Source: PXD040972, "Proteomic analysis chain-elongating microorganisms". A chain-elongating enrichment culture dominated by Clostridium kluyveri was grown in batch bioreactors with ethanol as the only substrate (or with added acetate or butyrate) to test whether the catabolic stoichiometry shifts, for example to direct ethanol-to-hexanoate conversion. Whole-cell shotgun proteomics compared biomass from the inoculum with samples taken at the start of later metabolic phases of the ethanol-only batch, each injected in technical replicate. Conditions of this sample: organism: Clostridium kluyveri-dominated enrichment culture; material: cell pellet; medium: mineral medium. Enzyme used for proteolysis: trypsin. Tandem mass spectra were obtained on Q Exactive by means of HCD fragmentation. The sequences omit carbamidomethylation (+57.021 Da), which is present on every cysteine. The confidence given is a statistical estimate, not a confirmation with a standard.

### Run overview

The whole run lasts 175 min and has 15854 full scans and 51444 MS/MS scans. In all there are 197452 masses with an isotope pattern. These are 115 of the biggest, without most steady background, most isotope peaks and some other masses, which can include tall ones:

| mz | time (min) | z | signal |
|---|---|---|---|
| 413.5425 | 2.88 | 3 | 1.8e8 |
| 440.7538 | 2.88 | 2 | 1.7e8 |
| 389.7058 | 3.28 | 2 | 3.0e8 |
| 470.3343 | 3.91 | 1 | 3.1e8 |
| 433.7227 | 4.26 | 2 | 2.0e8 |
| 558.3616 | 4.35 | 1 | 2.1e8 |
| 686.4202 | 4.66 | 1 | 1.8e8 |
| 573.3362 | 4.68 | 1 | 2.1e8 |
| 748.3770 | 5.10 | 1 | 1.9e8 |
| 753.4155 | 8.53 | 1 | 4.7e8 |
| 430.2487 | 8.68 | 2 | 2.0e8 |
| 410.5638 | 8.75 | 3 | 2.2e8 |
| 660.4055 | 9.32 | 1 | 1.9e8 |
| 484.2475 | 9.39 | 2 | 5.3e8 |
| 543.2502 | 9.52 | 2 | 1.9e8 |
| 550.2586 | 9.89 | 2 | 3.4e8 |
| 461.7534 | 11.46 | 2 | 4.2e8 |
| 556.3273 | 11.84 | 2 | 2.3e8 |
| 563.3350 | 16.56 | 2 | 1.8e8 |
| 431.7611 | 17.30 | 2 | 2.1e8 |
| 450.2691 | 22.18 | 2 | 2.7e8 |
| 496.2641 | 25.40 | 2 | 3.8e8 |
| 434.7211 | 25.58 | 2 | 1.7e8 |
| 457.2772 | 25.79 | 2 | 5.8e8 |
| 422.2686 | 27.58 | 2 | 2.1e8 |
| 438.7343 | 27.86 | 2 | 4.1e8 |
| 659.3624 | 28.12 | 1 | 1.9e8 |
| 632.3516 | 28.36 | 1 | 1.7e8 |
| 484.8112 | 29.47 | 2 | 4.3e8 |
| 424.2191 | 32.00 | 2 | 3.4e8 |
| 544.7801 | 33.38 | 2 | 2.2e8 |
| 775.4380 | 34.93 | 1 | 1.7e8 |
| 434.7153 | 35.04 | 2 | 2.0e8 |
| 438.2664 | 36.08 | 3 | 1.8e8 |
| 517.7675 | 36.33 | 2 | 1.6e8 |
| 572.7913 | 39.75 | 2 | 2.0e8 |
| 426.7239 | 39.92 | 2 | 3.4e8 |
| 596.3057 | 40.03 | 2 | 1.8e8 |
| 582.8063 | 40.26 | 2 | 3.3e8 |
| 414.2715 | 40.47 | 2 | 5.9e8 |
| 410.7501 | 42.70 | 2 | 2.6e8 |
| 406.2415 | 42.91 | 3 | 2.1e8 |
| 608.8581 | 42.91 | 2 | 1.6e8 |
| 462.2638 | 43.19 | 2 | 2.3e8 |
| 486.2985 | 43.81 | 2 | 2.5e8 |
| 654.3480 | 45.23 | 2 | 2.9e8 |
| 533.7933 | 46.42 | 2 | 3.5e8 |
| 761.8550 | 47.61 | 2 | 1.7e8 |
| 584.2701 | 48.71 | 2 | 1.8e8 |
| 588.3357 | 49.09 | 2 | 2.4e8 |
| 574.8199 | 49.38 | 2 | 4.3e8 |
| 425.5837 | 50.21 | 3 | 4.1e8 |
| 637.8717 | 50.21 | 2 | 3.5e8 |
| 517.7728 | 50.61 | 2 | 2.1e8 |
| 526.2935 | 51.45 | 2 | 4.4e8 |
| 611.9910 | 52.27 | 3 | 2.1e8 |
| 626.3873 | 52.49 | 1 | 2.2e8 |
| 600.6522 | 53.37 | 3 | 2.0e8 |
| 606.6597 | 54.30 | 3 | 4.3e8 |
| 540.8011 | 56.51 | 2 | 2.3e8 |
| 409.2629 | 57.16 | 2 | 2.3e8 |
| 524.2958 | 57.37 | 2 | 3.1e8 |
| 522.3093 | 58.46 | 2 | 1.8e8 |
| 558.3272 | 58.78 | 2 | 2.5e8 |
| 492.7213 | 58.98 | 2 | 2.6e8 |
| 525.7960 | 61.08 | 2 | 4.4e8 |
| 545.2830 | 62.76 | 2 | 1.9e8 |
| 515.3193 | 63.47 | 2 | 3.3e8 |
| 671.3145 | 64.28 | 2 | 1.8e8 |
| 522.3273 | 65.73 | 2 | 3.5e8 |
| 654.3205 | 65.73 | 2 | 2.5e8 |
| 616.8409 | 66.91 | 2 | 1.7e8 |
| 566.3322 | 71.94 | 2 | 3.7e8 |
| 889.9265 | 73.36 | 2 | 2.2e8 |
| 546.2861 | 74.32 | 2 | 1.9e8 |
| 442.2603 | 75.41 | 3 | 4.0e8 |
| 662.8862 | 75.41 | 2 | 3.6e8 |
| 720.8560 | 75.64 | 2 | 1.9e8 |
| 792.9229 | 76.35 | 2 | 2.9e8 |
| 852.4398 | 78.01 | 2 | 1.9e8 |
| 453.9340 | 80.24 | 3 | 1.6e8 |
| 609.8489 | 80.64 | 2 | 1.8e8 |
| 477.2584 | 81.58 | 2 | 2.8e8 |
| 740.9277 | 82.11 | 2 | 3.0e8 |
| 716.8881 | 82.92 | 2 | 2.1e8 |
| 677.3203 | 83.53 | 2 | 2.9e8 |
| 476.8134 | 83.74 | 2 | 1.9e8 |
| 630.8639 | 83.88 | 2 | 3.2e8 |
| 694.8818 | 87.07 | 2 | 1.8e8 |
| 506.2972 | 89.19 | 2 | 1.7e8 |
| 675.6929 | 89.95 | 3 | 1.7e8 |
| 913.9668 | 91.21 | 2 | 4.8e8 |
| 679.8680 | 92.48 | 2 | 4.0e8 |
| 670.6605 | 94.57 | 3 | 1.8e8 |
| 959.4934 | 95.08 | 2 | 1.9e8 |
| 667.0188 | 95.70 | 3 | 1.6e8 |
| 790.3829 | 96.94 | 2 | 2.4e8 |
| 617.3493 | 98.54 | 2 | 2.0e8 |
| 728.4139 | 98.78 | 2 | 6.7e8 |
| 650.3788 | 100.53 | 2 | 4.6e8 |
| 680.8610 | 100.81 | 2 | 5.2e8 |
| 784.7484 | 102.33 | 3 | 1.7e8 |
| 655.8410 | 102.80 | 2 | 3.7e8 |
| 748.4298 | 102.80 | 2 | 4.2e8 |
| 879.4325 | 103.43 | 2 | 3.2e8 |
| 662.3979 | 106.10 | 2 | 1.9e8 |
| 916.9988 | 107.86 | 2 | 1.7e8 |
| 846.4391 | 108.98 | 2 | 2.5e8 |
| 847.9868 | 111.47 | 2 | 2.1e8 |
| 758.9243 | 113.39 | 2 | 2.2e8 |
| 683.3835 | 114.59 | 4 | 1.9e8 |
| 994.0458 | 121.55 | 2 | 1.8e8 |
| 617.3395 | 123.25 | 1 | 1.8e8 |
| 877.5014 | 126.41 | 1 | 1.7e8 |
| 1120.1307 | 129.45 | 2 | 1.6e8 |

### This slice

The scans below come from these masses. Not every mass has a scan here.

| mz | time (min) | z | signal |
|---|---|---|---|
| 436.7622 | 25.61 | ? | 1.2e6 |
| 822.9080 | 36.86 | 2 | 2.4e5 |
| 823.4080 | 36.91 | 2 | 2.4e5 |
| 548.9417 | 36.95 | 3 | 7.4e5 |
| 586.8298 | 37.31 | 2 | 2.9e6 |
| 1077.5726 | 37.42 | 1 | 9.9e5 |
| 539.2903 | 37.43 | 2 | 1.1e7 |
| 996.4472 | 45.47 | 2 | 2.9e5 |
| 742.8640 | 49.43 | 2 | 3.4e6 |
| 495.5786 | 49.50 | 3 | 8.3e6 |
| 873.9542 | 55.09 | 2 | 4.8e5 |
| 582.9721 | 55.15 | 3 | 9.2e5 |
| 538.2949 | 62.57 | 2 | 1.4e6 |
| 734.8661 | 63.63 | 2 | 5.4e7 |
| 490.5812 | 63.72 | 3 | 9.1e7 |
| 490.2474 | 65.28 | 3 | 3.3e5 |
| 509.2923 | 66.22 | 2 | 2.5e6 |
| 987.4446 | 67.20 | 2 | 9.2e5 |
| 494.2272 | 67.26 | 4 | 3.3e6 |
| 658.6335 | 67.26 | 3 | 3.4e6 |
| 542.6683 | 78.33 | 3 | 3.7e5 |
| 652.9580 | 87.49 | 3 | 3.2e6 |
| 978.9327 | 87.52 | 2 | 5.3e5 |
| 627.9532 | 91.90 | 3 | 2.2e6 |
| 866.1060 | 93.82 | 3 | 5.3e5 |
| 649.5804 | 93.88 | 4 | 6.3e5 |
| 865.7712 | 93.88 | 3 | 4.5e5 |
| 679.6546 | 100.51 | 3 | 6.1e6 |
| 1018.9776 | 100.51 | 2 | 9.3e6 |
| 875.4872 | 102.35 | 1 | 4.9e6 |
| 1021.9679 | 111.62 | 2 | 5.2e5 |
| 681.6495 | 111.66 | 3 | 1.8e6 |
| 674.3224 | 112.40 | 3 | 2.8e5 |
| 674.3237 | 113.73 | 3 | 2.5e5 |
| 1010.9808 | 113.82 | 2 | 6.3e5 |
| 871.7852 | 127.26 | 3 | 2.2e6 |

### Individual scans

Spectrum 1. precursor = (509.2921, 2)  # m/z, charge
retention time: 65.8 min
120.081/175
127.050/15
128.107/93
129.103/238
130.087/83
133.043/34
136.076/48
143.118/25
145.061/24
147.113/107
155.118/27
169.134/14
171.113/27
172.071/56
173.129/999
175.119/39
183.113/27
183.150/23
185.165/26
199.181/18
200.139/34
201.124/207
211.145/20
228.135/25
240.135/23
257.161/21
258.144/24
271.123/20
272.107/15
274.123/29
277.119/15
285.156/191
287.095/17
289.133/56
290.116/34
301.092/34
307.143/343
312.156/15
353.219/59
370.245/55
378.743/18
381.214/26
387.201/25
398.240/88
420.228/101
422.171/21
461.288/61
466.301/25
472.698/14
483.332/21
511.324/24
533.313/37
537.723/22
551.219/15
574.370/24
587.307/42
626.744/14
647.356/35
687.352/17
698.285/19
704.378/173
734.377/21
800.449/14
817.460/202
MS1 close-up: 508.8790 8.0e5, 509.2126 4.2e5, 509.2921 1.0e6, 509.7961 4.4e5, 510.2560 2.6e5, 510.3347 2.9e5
Peptide matches:
#1 GLGLGLSLCK - 90%
Assignments:
m/z 129.103: y1-H2O
m/z 130.087: y1-NH3
m/z 133.043: imm C(cam)
m/z 143.118: a2
m/z 147.113: y1
m/z 171.113: b2
m/z 200.139: a3
m/z 228.135: b3
m/z 240.135: internal GLS-H2O
m/z 258.144: internal GLS
m/z 289.133: y2-H2O
m/z 290.116: y2-NH3
m/z 307.143: y2
m/z 370.245: a5
m/z 398.240: b5
m/z 420.228: y3
m/z 483.332: a6
m/z 511.324: b6

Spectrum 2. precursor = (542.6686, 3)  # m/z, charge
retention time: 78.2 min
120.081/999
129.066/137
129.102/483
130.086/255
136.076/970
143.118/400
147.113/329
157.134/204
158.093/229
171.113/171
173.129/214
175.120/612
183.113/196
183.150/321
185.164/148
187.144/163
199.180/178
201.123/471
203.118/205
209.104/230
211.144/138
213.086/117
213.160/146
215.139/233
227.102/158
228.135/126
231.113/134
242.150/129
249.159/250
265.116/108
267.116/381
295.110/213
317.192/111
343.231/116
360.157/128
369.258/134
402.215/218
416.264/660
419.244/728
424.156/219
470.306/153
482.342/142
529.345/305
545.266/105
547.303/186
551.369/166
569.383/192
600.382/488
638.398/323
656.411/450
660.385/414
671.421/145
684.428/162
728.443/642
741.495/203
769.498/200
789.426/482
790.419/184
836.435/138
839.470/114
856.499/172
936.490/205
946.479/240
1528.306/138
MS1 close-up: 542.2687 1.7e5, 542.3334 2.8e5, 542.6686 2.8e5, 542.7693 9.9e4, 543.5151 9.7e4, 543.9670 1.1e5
Peptide matches:
#1 RVLLSSLQGAAIVAAR isolated at M+1 - 99%
Assignments:
m/z 120.081: b2-NH3^2
m/z 158.093: y1-NH3
m/z 175.120: y1
m/z 242.150: internal VAA
m/z 317.192: y3
m/z 369.258: b3
m/z 416.264: y4
m/z 482.342: b4
m/z 529.345: y5
m/z 551.369: b5-H2O
m/z 569.383: b5
m/z 600.382: y6
m/z 638.398: b6-H2O
m/z 656.411: b6
m/z 671.421: y7
m/z 728.443: y8
m/z 741.495: a7
m/z 769.498: b7
m/z 839.470: y9-NH3
m/z 856.499: y9

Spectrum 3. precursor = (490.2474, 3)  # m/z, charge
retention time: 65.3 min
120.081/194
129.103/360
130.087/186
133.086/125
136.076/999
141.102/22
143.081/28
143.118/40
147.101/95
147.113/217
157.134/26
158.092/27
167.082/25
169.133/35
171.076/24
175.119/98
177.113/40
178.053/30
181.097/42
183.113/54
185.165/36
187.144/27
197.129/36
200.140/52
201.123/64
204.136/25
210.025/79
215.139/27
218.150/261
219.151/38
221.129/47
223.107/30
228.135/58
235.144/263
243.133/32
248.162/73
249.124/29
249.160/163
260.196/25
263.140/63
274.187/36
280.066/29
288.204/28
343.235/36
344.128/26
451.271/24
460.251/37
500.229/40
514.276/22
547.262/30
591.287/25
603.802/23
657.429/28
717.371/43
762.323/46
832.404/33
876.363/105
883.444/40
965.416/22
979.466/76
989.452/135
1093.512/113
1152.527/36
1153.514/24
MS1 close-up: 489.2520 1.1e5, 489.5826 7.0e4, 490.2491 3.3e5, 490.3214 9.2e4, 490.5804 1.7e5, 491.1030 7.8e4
Peptide matches:
#1 VYINFDRPMDAK - 99%
Assignments:
m/z 120.081: imm F
m/z 129.103: y1-H2O
m/z 130.087: y1-NH3
m/z 136.076: imm Y
m/z 147.113: y1
m/z 200.140: y2-H2O
m/z 201.123: y2-NH3
m/z 218.150: y2
m/z 228.135: internal IN
m/z 235.144: a2
m/z 263.140: b2
m/z 344.128: internal PMD
m/z 500.229: internal DRPM
m/z 547.262: y9^2
m/z 603.802: y10^2
m/z 717.371: y6
m/z 832.404: y7
m/z 979.466: y8
m/z 1093.512: y9

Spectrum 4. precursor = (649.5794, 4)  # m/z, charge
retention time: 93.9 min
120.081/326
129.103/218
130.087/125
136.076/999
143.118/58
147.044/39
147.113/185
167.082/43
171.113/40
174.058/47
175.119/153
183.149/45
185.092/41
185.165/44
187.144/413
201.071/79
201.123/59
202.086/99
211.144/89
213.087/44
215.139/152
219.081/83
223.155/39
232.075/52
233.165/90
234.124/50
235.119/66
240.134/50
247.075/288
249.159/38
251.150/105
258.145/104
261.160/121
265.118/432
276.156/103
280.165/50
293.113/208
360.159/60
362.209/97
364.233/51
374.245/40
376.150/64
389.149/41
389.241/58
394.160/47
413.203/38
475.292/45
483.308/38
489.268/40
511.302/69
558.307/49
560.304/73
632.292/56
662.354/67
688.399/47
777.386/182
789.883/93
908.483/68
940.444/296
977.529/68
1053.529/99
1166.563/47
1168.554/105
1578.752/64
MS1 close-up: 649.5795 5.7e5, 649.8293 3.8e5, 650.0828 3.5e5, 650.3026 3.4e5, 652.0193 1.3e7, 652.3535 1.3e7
Peptide matches:
#1 YETIFILHPSLDEEGYKANVEK - 90%
Assignments:
m/z 120.081: imm F
m/z 129.103: y1-H2O
m/z 130.087: y1-NH3
m/z 136.076: imm Y
m/z 147.113: y1
m/z 167.082: internal PS-H2O
m/z 185.092: internal PS
m/z 187.144: internal TI-CO
m/z 201.123: internal SL
m/z 215.139: internal TI
m/z 223.155: internal LH-CO
m/z 233.165: internal IF-CO
m/z 235.119: internal HP
m/z 251.150: internal LH
m/z 258.145: y2-H2O
m/z 261.160: internal IF
m/z 265.118: a2
m/z 276.156: y2
m/z 293.113: b2
m/z 362.209: internal TIF
m/z 364.233: internal ILH
m/z 374.245: internal IFI
m/z 376.150: b3-H2O
m/z 394.160: b3
m/z 413.203: internal PSLD
m/z 475.292: internal TIFI
m/z 489.268: y4
m/z 511.302: internal FILH
m/z 560.304: y5
m/z 632.292: y11-H2O^2
m/z 688.399: y6
m/z 789.883: y14^2
m/z 908.483: y8
m/z 1166.563: y10
m/z 1578.752: y14

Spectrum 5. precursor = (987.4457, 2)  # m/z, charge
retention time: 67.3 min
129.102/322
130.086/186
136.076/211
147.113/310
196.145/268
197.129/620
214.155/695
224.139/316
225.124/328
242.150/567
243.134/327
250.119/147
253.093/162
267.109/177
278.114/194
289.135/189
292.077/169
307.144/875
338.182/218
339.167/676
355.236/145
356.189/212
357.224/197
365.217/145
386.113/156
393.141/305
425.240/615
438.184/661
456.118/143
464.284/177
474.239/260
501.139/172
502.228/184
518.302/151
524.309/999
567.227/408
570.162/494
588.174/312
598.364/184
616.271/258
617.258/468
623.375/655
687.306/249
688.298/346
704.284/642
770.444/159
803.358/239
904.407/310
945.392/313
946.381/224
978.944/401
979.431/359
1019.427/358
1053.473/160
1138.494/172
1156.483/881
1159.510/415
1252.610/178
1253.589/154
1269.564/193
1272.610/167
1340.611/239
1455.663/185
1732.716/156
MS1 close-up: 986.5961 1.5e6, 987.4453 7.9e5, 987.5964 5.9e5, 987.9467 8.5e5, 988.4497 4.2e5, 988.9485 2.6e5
Peptide matches:
#1 QLNYDAIHDTVHEMCK - 99%
Assignments:
m/z 129.102: y1-H2O
m/z 130.086: y1-NH3
m/z 136.076: imm Y
m/z 147.113: y1
m/z 214.155: a2
m/z 224.139: b2-H2O
m/z 225.124: b2-NH3
m/z 242.150: b2
m/z 250.119: internal NY-CO
m/z 253.093: internal HD
m/z 267.109: internal HE
m/z 278.114: internal NY
m/z 289.135: y2-H2O
m/z 292.077: internal MC
m/z 307.144: y2
m/z 338.182: b3-H2O
m/z 339.167: b3-NH3
m/z 356.189: b3
m/z 393.141: internal NYD
m/z 438.184: y3
m/z 502.228: b4-NH3
m/z 567.227: y4
m/z 616.271: b5-H2O
m/z 617.258: b5-NH3
m/z 687.306: b6-H2O
m/z 688.298: b6-NH3
m/z 704.284: y5
m/z 803.358: y6
m/z 904.407: y7
m/z 978.944: precursor-NH3^2
m/z 1019.427: y8
m/z 1053.473: b9-NH3
m/z 1138.494: y9-H2O
m/z 1156.483: y9
m/z 1252.610: b11-H2O
m/z 1253.589: b11-NH3
m/z 1269.564: y10
m/z 1340.611: y11
m/z 1732.716: y14

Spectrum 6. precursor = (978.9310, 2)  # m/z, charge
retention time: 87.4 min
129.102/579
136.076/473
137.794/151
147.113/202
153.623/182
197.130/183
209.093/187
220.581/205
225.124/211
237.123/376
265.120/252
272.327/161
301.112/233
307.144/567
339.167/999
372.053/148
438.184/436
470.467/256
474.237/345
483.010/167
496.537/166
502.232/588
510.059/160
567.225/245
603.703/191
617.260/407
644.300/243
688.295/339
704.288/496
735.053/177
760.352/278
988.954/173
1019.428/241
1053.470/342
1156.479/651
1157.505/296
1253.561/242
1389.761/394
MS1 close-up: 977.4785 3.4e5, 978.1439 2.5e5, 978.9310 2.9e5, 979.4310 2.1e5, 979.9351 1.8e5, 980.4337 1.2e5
Against scan 5, the neutral mass is about 17.03 Da lighter. Shared peaks include that scan's y1, y2, y3, y4, y5, y8 and y9. Shifted by that mass: scan 5's b2 to 225.124, b3 to 339.167.
Peptide matches:
#1 (-17.03)-QLNYDAIHDTVHEMCK - 99%
Assignments:
m/z 129.102: y1-H2O
m/z 136.076: imm Y
m/z 147.113: y1
m/z 197.130: a2
m/z 225.124: b2
m/z 307.144: y2
m/z 339.167: b3
m/z 438.184: y3
m/z 474.237: a4
m/z 502.232: b4
m/z 567.225: y4
m/z 617.260: b5
m/z 688.295: b6
m/z 704.288: y5
m/z 760.352: b13^2
m/z 1019.428: y8
m/z 1053.470: b9
m/z 1156.479: y9

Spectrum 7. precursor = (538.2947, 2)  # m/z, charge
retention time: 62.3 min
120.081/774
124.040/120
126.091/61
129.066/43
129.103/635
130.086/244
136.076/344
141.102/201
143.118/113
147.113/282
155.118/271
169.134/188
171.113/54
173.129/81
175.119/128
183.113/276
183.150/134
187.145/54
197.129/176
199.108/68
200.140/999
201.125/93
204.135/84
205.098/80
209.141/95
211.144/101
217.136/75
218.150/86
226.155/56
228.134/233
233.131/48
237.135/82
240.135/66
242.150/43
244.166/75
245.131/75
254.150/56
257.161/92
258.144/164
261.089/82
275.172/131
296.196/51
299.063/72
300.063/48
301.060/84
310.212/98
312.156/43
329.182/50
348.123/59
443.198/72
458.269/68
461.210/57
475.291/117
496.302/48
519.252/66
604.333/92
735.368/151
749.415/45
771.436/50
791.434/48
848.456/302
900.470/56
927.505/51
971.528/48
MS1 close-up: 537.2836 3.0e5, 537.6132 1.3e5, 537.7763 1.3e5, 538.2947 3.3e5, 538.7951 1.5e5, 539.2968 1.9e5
Peptide matches:
#1 NILMESLQK - 99%
Assignments:
m/z 129.103: y1-H2O
m/z 130.086: y1-NH3
m/z 147.113: y1
m/z 200.140: a2
m/z 228.134: b2
m/z 257.161: y2-H2O
m/z 258.144: y2-NH3
m/z 275.172: y2
m/z 329.182: internal SLQ
m/z 348.123: internal MES
m/z 461.210: internal LMES
m/z 475.291: y4
m/z 604.333: y5
m/z 735.368: y6
m/z 848.456: y7

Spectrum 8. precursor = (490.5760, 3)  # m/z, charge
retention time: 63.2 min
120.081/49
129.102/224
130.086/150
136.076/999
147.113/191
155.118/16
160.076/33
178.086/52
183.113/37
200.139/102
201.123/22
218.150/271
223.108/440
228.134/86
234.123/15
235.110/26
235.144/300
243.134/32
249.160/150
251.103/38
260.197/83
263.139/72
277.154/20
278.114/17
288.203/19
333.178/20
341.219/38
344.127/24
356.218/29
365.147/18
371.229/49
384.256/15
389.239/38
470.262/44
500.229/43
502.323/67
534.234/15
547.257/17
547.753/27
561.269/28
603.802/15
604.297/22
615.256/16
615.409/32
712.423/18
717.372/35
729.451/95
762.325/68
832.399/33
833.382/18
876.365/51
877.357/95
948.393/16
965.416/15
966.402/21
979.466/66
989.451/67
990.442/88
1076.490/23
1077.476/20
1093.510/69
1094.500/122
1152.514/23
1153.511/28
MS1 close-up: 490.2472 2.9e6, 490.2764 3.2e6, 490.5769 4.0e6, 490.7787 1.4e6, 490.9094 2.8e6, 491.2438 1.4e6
Compared with scan 3, the neutral mass is about 0.99 Da heavier. Shared peaks include scan 3's b2, y1, y2, y6, y7 and y8. Moved by the same mass, divided by the ion's charge: that scan's y9 to 1094.500, y9^2 to 547.753, y10^2 to 604.297.
Peptide matches:
#1 VYIN(+0.98)FDRPMDAK - 65%
#2 VYINFDRPMDAK isolated at M+1 - 30%
A deamidated peptide is hard to tell from a heavier isotope of the unmodified one.
Assignments, assuming the first:
m/z 120.081: imm F
m/z 129.102: y1-H2O
m/z 130.086: y1-NH3
m/z 136.076: imm Y
m/z 147.113: y1
m/z 200.139: y2-H2O
m/z 201.123: y2-NH3
m/z 218.150: y2
m/z 235.144: a2
m/z 249.160: internal YI-CO
m/z 263.139: b2
m/z 277.154: internal YI
m/z 333.178: y3
m/z 344.127: internal PMD
m/z 500.229: internal DRPM
m/z 534.234: internal N(+0.98)FDR
m/z 547.753: y9^2
m/z 561.269: y5
m/z 604.297: y10^2
m/z 717.372: y6
m/z 832.399: y7
m/z 979.466: y8
m/z 1076.490: y9-H2O
m/z 1077.476: y9-NH3
m/z 1094.500: y9

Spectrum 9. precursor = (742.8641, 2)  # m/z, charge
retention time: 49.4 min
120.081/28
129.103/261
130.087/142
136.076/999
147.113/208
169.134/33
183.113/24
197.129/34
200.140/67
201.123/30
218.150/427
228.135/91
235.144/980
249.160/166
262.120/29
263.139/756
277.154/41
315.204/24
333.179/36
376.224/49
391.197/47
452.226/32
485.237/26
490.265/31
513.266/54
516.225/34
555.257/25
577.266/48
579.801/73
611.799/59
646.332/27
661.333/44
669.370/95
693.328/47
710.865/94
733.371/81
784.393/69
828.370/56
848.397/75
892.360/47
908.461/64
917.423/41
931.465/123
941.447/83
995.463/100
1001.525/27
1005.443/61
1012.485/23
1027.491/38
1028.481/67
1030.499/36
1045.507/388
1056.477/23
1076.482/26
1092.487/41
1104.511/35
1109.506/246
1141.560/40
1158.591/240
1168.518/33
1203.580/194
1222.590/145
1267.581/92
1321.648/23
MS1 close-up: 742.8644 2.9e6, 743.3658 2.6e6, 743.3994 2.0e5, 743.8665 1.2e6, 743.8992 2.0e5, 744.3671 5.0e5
Against scan 3, the neutral mass is about 15.99 Da heavier. Shared peaks include that scan's b2, y1 and y2. Moved by the same mass, divided by the ion's charge: scan 3's y6 to 733.371, y7 to 848.397, y8 to 995.463, y9 to 1109.506, y9^2 to 555.257.
Peptide matches:
#1 VYINFDRPM(+15.99)DAK - 99%
Assignments:
m/z 120.081: imm F
m/z 129.103: y1-H2O
m/z 130.087: y1-NH3
m/z 136.076: imm Y
m/z 147.113: y1
m/z 200.140: y2-H2O
m/z 201.123: y2-NH3
m/z 218.150: y2
m/z 228.135: internal IN
m/z 235.144: a2
m/z 249.160: internal YI-CO
m/z 262.120: internal NF
m/z 263.139: b2
m/z 277.154: internal YI
m/z 333.179: y3
m/z 376.224: b3
m/z 391.197: internal YIN
m/z 490.265: b4
m/z 513.266: y5-CH4SO
m/z 516.225: internal DRPM(+15.99)
m/z 555.257: y9^2
m/z 577.266: y5
m/z 579.801: y10-CH4SO^2
m/z 611.799: y10^2
m/z 661.333: y11-CH4SO^2
m/z 669.370: y6-CH4SO
m/z 693.328: y11^2
m/z 710.865: precursor-CH4SO^2
m/z 733.371: y6
m/z 784.393: y7-CH4SO
m/z 848.397: y7
m/z 908.461: b7
m/z 931.465: y8-CH4SO
m/z 995.463: y8
m/z 1045.507: y9-CH4SO
m/z 1092.487: y9-NH3
m/z 1109.506: y9
m/z 1158.591: y10-CH4SO
m/z 1203.580: b10-CH4SO
m/z 1222.590: y10
m/z 1267.581: b10
m/z 1321.648: y11-CH4SO

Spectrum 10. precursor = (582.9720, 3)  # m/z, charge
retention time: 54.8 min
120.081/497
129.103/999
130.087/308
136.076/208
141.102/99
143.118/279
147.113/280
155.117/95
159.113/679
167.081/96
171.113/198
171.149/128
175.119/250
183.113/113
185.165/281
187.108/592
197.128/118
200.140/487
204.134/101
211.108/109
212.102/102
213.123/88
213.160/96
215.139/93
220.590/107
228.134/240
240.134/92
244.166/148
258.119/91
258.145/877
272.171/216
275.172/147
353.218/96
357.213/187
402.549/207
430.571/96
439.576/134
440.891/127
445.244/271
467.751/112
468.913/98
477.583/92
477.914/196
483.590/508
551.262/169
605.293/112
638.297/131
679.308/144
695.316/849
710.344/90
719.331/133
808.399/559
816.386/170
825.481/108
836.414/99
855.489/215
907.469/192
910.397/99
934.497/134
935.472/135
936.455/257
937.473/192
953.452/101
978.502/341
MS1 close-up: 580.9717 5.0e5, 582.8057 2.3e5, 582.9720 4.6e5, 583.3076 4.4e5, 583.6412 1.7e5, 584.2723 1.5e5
Peptide matches:
#1 KIAAFGLTEPNAGSDAGK - 90%
Assignments:
m/z 120.081: imm F
m/z 129.103: y1-H2O
m/z 130.087: y1-NH3
m/z 147.113: y1
m/z 187.108: y2-NH3
m/z 204.134: y2
m/z 258.145: y3-NH3
m/z 275.172: y3
m/z 605.293: y7
m/z 719.331: y8
m/z 816.386: y9

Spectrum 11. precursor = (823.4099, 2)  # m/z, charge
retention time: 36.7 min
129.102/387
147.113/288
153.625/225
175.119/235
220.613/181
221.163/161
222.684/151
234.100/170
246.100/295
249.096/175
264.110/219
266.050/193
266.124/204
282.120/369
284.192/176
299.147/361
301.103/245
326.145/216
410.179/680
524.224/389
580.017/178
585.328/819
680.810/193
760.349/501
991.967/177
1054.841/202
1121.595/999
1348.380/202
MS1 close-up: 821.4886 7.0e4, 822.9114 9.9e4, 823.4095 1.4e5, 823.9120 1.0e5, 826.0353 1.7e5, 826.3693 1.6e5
Peptide matches:
#1 GSHQNPPDLNPNNLK isolated at M+1 - 90%
Assignments:
m/z 129.102: y1-H2O
m/z 147.113: y1
m/z 264.110: b3-H2O
m/z 266.124: internal HQ
m/z 282.120: b3
m/z 326.145: internal NPN
m/z 410.179: b4
m/z 524.224: b5
m/z 1121.595: y10

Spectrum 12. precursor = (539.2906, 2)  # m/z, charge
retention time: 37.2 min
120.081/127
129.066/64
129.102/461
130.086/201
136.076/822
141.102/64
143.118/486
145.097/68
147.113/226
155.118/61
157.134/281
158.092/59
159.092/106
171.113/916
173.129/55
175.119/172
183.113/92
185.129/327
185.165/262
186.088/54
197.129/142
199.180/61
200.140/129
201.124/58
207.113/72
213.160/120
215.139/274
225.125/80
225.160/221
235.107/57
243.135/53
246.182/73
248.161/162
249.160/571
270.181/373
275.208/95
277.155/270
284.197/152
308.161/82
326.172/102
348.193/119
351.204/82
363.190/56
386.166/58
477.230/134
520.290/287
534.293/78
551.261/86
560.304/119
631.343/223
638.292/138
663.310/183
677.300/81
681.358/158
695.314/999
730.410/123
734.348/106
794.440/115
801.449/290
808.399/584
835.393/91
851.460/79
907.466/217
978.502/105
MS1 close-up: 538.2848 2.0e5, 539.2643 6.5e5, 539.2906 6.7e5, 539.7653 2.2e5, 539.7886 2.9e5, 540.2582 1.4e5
Peptide matches:
#1 VAVLGSGTMSR - 99%
Assignments:
m/z 143.118: a2
m/z 158.092: y1-NH3
m/z 171.113: b2
m/z 175.119: y1
m/z 270.181: b3
m/z 284.197: internal AVL
m/z 551.261: y5
m/z 638.292: y6
m/z 677.300: y7-H2O
m/z 695.314: y7
m/z 808.399: y8
m/z 907.466: y9
m/z 978.502: y10

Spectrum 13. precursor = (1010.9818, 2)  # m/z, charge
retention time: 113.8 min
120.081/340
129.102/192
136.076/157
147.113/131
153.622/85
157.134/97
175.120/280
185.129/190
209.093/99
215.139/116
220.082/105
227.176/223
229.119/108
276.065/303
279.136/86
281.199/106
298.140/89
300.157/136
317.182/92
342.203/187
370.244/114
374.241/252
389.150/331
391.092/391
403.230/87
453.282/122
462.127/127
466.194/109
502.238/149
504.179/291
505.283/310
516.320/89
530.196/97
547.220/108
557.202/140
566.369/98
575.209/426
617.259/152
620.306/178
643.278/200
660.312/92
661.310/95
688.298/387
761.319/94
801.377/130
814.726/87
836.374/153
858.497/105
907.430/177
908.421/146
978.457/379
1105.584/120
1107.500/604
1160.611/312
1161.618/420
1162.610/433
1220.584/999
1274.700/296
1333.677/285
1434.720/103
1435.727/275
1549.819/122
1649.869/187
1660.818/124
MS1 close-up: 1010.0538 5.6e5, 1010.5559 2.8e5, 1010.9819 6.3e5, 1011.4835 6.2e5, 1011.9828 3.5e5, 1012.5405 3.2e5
Peptide matches:
#1 LADCDLIIEAASEDMNIK - 99%
Assignments:
m/z 129.102: y1-H2O
m/z 147.113: y1
m/z 157.134: a2
m/z 185.129: b2
m/z 300.157: b3
m/z 342.203: internal DLI
m/z 374.241: y3
m/z 389.150: internal CDL
m/z 391.092: internal DCD
m/z 462.127: internal ADCD
m/z 504.179: internal DCDL
m/z 505.283: y4
m/z 547.220: a5
m/z 557.202: b5-H2O
m/z 575.209: b5
m/z 620.306: y5
m/z 688.298: b6
m/z 801.377: b7
m/z 836.374: y7
m/z 907.430: y8
m/z 978.457: y9
m/z 1107.500: y10
m/z 1220.584: y11
m/z 1333.677: y12

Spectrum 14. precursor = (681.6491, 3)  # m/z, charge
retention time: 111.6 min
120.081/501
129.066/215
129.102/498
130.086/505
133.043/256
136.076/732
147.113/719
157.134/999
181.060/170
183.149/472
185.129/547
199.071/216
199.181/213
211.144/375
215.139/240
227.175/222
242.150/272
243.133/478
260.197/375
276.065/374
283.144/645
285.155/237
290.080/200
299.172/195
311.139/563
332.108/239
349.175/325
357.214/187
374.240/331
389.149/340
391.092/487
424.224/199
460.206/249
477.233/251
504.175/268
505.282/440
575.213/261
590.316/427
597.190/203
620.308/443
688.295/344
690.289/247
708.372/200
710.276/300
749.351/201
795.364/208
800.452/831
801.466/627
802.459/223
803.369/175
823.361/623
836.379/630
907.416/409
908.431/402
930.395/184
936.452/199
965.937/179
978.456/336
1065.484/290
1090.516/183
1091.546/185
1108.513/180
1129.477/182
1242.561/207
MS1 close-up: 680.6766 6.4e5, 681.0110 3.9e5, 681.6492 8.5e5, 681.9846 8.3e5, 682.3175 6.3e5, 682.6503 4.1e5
Compared with scan 13, this peptide measures about 21.98 Da heavier. The peaks in common include that scan's b2, y1, y3, y4, y5, y7, y8 and y9. Moved by the same mass: that scan's b5 to 597.190, b6 to 710.276, b7 to 823.361.
Peptide matches:
#1 LADCDLIIEAASEDMNIK with a sodium ion in place of a proton (+21.982 Da); the site is not settled - 90%
Assignments:
m/z 129.102: y1-H2O
m/z 130.086: y1-NH3
m/z 133.043: imm C(cam)
m/z 147.113: y1
m/z 157.134: a2
m/z 185.129: b2
m/z 260.197: y2
m/z 332.108: internal SED
m/z 357.214: y3-NH3
m/z 374.240: y3
m/z 505.282: y4
m/z 597.190: b5
m/z 620.308: y5
m/z 710.276: b6
m/z 749.351: y6
m/z 795.364: a7
m/z 823.361: b7
m/z 836.379: y7
m/z 907.416: y8
m/z 936.452: b8
m/z 978.456: y9
m/z 1065.484: b9

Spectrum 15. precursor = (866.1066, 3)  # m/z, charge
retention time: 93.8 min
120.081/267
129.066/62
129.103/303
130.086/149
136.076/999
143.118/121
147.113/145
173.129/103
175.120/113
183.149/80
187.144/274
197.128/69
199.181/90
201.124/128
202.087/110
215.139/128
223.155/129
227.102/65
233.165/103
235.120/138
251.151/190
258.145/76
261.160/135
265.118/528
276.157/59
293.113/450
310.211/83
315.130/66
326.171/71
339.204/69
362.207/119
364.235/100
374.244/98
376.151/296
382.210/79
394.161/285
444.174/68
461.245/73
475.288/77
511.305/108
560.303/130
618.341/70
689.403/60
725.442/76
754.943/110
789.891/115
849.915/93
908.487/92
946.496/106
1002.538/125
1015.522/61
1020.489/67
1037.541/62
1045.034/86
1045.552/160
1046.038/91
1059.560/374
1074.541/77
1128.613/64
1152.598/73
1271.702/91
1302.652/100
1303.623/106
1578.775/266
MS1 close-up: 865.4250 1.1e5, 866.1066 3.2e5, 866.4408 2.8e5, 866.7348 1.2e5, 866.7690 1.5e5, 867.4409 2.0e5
Peptide matches:
#1 YETIFILHPSLDEEGYKANVEK isolated at M+1 - 90%
Assignments:
m/z 120.081: imm F
m/z 129.103: y1-H2O
m/z 130.086: y1-NH3
m/z 136.076: imm Y
m/z 147.113: y1
m/z 173.129: internal SL-CO
m/z 187.144: internal TI-CO
m/z 197.128: internal TI-H2O
m/z 201.124: internal SL
m/z 215.139: internal TI
m/z 223.155: internal LH-CO
m/z 233.165: internal IF-CO
m/z 235.120: internal HP
m/z 251.151: internal LH
m/z 258.145: y2-H2O
m/z 261.160: internal IF
m/z 265.118: a2
m/z 276.157: y2
m/z 293.113: b2
m/z 362.207: internal TIF
m/z 364.235: internal ILH
m/z 374.244: internal IFI
m/z 376.151: b3-H2O
m/z 394.161: b3
m/z 511.305: internal FILH
m/z 560.303: y5
m/z 789.891: y14^2
m/z 849.915: y15-NH3^2
m/z 908.487: y8
m/z 1020.489: y9-NH3
m/z 1037.541: y9
m/z 1045.034: y18^2
m/z 1578.775: y14

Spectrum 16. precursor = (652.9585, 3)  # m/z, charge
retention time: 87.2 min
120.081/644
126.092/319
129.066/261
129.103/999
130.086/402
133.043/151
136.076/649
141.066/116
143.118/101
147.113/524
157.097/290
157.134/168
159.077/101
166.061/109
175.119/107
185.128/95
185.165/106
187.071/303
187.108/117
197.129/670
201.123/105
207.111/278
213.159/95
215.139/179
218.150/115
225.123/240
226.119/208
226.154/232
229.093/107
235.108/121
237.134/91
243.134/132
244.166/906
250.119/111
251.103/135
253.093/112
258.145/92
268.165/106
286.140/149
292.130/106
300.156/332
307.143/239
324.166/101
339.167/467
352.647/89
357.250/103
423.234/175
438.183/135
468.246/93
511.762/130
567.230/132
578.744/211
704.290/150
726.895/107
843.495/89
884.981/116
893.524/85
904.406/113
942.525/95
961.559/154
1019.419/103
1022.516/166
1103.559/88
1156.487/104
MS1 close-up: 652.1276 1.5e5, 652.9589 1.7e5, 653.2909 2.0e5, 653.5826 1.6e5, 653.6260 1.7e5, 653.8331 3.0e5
Same neutral mass as scan 6, in a different charge state and at about the same time. The peaks in common include that scan's b3, y1, y2, y3, y4, y5, y8 and y9.
Peptide matches:
#1 (-17.03)-QLNYDAIHDTVHEMCK - 99%
Assignments:
m/z 129.103: y1-H2O
m/z 130.086: y1-NH3
m/z 133.043: imm C(cam)
m/z 136.076: imm Y
m/z 147.113: y1
m/z 197.129: a2
m/z 207.111: b2-H2O
m/z 225.123: b2
m/z 300.156: internal DAI
m/z 307.143: y2
m/z 339.167: b3
m/z 352.647: y5^2
m/z 438.183: y3
m/z 567.230: y4
m/z 578.744: y9^2
m/z 704.290: y5
m/z 904.406: y7
m/z 1019.419: y8
m/z 1156.487: y9

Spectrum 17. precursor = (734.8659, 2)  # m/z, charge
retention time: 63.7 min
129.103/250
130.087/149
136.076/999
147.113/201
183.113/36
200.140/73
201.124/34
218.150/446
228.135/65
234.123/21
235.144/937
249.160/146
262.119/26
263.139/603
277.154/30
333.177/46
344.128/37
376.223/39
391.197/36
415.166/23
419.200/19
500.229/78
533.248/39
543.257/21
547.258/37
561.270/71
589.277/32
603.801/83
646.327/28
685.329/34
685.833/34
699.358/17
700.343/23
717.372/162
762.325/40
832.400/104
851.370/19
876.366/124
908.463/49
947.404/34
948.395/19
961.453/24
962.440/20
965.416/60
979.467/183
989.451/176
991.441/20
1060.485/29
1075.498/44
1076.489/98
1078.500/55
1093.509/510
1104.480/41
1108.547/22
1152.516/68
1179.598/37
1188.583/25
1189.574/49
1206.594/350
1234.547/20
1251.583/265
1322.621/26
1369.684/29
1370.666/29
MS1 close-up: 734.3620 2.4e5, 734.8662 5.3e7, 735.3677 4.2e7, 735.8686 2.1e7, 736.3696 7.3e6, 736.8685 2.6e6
Same neutral mass as scan 3, in a different charge state, but 2 min earlier. Recurring here: that scan's y1, y2, y6, y7, y8, y9, y9^2 and y10^2.
Peptide matches:
#1 VYINFDRPMDAK - 99%
Assignments:
m/z 129.103: y1-H2O
m/z 130.087: y1-NH3
m/z 136.076: imm Y
m/z 147.113: y1
m/z 200.140: y2-H2O
m/z 201.124: y2-NH3
m/z 218.150: y2
m/z 228.135: internal IN
m/z 234.123: internal NF-CO
m/z 235.144: a2
m/z 249.160: internal YI-CO
m/z 262.119: internal NF
m/z 263.139: b2
m/z 277.154: internal YI
m/z 333.177: y3
m/z 344.128: internal PMD
m/z 376.223: b3
m/z 391.197: internal YIN
m/z 415.166: internal PMDA
m/z 500.229: internal DRPM
m/z 533.248: internal NFDR
m/z 543.257: y5-H2O
m/z 547.258: y9^2
m/z 561.270: y5
m/z 603.801: y10^2
m/z 685.329: y11^2
m/z 685.833: y11^2 M+1
m/z 699.358: y6-H2O
m/z 700.343: y6-NH3
m/z 717.372: y6
m/z 832.400: y7
m/z 908.463: b7
m/z 961.453: y8-H2O
m/z 962.440: y8-NH3
m/z 979.467: y8
m/z 1075.498: y9-H2O
m/z 1076.489: y9-NH3
m/z 1093.509: y9
m/z 1188.583: y10-H2O
m/z 1189.574: y10-NH3
m/z 1206.594: y10
m/z 1234.547: b10-NH3
m/z 1251.583: b10
m/z 1322.621: b11

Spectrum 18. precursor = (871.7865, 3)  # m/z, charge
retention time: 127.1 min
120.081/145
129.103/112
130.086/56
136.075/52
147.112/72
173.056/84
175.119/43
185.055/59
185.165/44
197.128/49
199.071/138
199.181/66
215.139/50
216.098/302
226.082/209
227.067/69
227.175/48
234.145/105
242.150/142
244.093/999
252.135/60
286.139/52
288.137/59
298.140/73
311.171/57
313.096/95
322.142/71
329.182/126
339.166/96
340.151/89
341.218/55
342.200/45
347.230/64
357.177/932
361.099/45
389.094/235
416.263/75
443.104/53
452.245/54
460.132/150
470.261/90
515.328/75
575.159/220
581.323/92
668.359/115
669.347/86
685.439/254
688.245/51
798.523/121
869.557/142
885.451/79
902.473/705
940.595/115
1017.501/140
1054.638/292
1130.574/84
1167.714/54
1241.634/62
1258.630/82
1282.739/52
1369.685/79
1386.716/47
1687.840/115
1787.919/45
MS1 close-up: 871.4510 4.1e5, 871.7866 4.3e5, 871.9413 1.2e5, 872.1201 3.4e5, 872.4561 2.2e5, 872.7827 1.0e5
Peptide matches:
#1 NELIDGAIVGMLQQLDPHSSFLSK isolated at M+1 - 99%
Assignments:
m/z 120.081: imm F
m/z 129.103: y1-H2O
m/z 130.086: y1-NH3
m/z 147.112: y1
m/z 173.056: internal DG
m/z 199.181: internal LI-CO
m/z 216.098: a2
m/z 226.082: b2-H2O
m/z 227.067: b2-NH3
m/z 227.175: internal LI
m/z 234.145: y2
m/z 242.150: internal LQ
m/z 244.093: b2
m/z 286.139: internal IDG
m/z 288.137: internal VGM
m/z 322.142: internal SSF
m/z 329.182: a3
m/z 339.166: b3-H2O
m/z 340.151: b3-NH3
m/z 341.218: internal GAIV
m/z 342.200: internal LID
m/z 347.230: y3
m/z 357.177: b3
m/z 452.245: b4-H2O
m/z 470.261: b4
m/z 581.323: y5
m/z 668.359: y6
m/z 885.451: y8-NH3
m/z 902.473: y8
m/z 1017.501: y9
m/z 1130.574: y10
m/z 1241.634: y11-NH3
m/z 1258.630: y11
m/z 1369.685: y12-NH3
m/z 1386.716: y12
m/z 1687.840: y15

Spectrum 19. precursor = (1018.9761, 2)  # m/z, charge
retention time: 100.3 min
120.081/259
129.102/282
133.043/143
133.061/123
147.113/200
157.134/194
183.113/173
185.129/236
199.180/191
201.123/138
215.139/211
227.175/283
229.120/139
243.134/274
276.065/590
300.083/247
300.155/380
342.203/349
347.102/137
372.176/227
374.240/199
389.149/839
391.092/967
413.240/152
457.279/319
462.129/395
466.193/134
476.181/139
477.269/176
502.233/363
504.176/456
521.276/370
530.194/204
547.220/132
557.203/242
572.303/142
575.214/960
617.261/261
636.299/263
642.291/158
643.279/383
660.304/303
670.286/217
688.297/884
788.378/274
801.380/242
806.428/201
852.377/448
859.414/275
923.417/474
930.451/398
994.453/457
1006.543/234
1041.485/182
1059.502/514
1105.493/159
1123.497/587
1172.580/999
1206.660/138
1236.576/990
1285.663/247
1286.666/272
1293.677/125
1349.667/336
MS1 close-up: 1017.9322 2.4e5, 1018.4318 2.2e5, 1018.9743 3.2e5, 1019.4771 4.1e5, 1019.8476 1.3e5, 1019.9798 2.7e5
Relative to scan 13, the neutral mass is about 15.99 Da heavier. The peaks in common include scan 13's b2, b3, b5, b6, b7, y1 and y3. Moved by the same mass: that scan's y4 to 521.276, y5 to 636.299, y7 to 852.377, y8 to 923.417, y9 to 994.453.
Peptide matches:
#1 LADCDLIIEAASEDM(+15.99)NIK - 99%
Assignments:
m/z 129.102: y1-H2O
m/z 133.043: imm C(cam)
m/z 147.113: y1
m/z 157.134: a2
m/z 185.129: b2
m/z 300.155: b3
m/z 342.203: internal DLI
m/z 347.102: internal ADC
m/z 374.240: y3
m/z 389.149: internal CDL
m/z 391.092: internal DCD
m/z 457.279: y4-CH4SO
m/z 462.129: internal ADCD
m/z 502.233: internal CDLI
m/z 504.176: internal DCDL
m/z 521.276: y4
m/z 547.220: a5
m/z 557.203: b5-H2O
m/z 572.303: y5-CH4SO
m/z 575.214: b5
m/z 636.299: y5
m/z 660.304: a6
m/z 670.286: b6-H2O
m/z 688.297: b6
m/z 788.378: y7-CH4SO
m/z 801.380: b7
m/z 852.377: y7
m/z 859.414: y8-CH4SO
m/z 923.417: y8
m/z 930.451: y9-CH4SO
m/z 994.453: y9
m/z 1059.502: y10-CH4SO
m/z 1105.493: y10-H2O
m/z 1123.497: y10
m/z 1172.580: y11-CH4SO
m/z 1236.576: y11
m/z 1285.663: y12-CH4SO
m/z 1286.666: y12-CH4SO M+1
m/z 1349.667: y12

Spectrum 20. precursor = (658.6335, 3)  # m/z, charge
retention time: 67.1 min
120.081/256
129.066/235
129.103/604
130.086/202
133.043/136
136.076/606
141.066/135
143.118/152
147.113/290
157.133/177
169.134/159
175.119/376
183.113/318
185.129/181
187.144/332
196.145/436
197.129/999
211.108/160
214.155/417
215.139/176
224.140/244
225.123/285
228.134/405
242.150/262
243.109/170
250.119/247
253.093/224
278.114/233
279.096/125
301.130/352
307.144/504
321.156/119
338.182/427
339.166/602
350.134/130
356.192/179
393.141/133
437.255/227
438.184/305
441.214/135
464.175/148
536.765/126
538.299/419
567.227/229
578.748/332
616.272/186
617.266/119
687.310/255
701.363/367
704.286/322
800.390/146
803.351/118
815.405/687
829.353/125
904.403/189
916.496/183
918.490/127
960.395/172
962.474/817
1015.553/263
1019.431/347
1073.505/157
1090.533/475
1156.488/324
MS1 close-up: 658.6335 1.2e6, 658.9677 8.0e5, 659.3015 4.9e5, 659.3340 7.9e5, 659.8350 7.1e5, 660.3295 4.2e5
The same neutral mass as scan 5, at another charge and at about the same time. The peaks in common include that scan's y2, y3, y4, y5, y6, y7, y8 and y9.
Peptide matches:
#1 QLNYDAIHDTVHEMCK - 99%
Assignments:
m/z 129.103: y1-H2O
m/z 130.086: y1-NH3
m/z 133.043: imm C(cam)
m/z 136.076: imm Y
m/z 147.113: y1
m/z 214.155: a2
m/z 224.140: b2-H2O
m/z 225.123: b2-NH3
m/z 242.150: b2
m/z 307.144: y2
m/z 338.182: b3-H2O
m/z 339.166: b3-NH3
m/z 350.134: internal YDA
m/z 356.192: b3
m/z 393.141: internal NYD
m/z 438.184: y3
m/z 464.175: internal NYDA
m/z 567.227: y4
m/z 578.748: y9^2
m/z 616.272: b5-H2O
m/z 687.310: b6-H2O
m/z 704.286: y5
m/z 800.390: b7-H2O
m/z 803.351: y6
m/z 904.403: y7
m/z 1019.431: y8
m/z 1156.488: y9

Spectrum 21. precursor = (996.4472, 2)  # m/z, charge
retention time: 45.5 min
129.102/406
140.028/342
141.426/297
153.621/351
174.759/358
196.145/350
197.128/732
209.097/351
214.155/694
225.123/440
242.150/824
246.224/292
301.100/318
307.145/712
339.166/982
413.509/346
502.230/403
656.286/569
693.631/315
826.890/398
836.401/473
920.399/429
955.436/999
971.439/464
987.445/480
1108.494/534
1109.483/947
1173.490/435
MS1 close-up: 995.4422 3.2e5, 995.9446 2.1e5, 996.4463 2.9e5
Peptide matches:
#1 QLNYDAIHDTVHEM(+15.99)CK isolated at M+2 - 60%
#2 something else - 40%
Assignments:
m/z 129.102: y1-H2O
m/z 214.155: a2
m/z 225.123: b2-NH3
m/z 242.150: b2
m/z 307.145: y2
m/z 339.166: b3-NH3
m/z 502.230: b4-NH3
m/z 656.286: y5-CH4SO
m/z 920.399: y7

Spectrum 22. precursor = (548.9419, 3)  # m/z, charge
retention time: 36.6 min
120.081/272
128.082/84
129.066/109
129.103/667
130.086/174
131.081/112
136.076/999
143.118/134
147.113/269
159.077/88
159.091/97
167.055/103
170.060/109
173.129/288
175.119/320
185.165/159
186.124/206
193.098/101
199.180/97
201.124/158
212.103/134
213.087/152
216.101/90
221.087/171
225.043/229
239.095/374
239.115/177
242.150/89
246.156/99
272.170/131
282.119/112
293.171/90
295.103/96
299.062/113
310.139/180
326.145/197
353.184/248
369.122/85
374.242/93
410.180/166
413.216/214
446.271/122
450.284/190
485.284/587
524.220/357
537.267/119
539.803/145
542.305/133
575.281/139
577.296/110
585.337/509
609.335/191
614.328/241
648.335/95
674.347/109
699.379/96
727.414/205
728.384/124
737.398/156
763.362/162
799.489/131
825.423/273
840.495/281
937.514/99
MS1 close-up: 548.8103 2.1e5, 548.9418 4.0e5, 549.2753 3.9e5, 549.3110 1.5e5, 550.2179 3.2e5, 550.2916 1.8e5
Peptide matches:
#1 GSHQNPPDLNPNNLK - 99%
Assignments:
m/z 129.103: y1-H2O
m/z 130.086: y1-NH3
m/z 147.113: y1
m/z 282.119: b3
m/z 293.171: y5^2
m/z 374.242: y3
m/z 410.180: b4
m/z 524.220: b5
m/z 585.337: y5
m/z 699.379: y6

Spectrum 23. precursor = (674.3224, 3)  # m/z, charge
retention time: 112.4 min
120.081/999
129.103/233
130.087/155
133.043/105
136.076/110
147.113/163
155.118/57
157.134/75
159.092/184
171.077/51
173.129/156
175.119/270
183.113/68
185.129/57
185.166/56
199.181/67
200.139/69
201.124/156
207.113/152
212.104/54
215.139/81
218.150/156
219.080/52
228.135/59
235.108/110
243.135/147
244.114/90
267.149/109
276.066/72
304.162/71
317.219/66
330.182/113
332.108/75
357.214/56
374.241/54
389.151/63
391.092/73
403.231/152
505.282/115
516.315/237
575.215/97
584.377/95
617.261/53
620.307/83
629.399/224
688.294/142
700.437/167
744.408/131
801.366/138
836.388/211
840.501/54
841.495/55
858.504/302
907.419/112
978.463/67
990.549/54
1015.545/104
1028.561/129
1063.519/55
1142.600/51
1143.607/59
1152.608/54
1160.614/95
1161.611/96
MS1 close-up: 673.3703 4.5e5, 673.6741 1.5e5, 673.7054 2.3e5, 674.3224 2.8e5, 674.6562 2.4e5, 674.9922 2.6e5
The same neutral mass as scan 13, at another charge. Shared peaks include that scan's b6, y1, y3, y4, y5, y7, y8 and y9.
Peptide matches:
#1 LADCDLIIEAASEDMNIK - 99%
Assignments:
m/z 129.103: y1-H2O
m/z 130.087: y1-NH3
m/z 133.043: imm C(cam)
m/z 147.113: y1
m/z 157.134: a2
m/z 185.129: b2
m/z 357.214: y3-NH3
m/z 374.241: y3
m/z 505.282: y4
m/z 575.215: b5
m/z 620.307: y5
m/z 688.294: b6
m/z 836.388: y7
m/z 907.419: y8
m/z 978.463: y9
Probable second peptide in the scan: KGLATLCIGGGMGTALIVER [z=3] - y1 175.119, y2 304.162, y3 403.231, y4 516.315, b6 584.377, y5 629.399, y6 700.437, b7 744.408, y8 858.504, b11 1028.561, y12 1160.614

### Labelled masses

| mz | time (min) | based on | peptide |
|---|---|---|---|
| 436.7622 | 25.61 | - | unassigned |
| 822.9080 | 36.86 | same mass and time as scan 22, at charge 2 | GSHQNPPDLNPNNLK |
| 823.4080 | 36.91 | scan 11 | GSHQNPPDLNPNNLK isolated at M+1 |
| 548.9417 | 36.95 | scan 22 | GSHQNPPDLNPNNLK |
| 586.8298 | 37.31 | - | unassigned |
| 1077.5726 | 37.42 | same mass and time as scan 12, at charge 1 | VAVLGSGTMSR |
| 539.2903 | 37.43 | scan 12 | VAVLGSGTMSR |
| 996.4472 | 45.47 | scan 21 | QLNYDAIHDTVHEM(+15.99)CK isolated at M+2 (uncertain) |
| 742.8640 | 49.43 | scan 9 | VYINFDRPM(+15.99)DAK |
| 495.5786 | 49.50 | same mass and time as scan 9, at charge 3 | VYINFDRPM(+15.99)DAK |
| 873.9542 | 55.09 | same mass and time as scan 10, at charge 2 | KIAAFGLTEPNAGSDAGK |
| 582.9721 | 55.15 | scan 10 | KIAAFGLTEPNAGSDAGK |
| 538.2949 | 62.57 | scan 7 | NILMESLQK |
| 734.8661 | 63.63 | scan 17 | VYINFDRPMDAK |
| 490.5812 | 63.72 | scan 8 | VYIN(+0.98)FDRPMDAK (uncertain) |
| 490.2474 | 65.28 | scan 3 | VYINFDRPMDAK |
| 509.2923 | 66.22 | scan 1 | GLGLGLSLCK |
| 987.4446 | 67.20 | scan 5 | QLNYDAIHDTVHEMCK |
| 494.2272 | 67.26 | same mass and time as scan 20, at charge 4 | QLNYDAIHDTVHEMCK |
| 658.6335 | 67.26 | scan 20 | QLNYDAIHDTVHEMCK |
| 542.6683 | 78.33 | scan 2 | RVLLSSLQGAAIVAAR isolated at M+1 |
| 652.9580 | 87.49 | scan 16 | (-17.03)-QLNYDAIHDTVHEMCK |
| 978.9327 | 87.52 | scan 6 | (-17.03)-QLNYDAIHDTVHEMCK |
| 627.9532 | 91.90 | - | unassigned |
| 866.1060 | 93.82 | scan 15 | YETIFILHPSLDEEGYKANVEK isolated at M+1 |
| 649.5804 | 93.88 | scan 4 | YETIFILHPSLDEEGYKANVEK |
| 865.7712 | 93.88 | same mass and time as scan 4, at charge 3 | YETIFILHPSLDEEGYKANVEK |
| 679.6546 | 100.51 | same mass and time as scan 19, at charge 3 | LADCDLIIEAASEDM(+15.99)NIK |
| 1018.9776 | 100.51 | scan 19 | LADCDLIIEAASEDM(+15.99)NIK |
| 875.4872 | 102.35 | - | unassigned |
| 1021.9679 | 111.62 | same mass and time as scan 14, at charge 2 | LADCDLIIEAASEDMNIK and a sodium ion in place of a proton (+21.982 Da), position not fixed by the fragments |
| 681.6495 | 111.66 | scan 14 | LADCDLIIEAASEDMNIK plus a sodium ion in place of a proton (+21.982 Da), site not determined |
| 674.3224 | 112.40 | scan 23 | LADCDLIIEAASEDMNIK |
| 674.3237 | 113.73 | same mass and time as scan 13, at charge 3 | LADCDLIIEAASEDMNIK |
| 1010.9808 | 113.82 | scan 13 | LADCDLIIEAASEDMNIK |
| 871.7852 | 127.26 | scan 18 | NELIDGAIVGMLQQLDPHSSFLSK isolated at M+1 |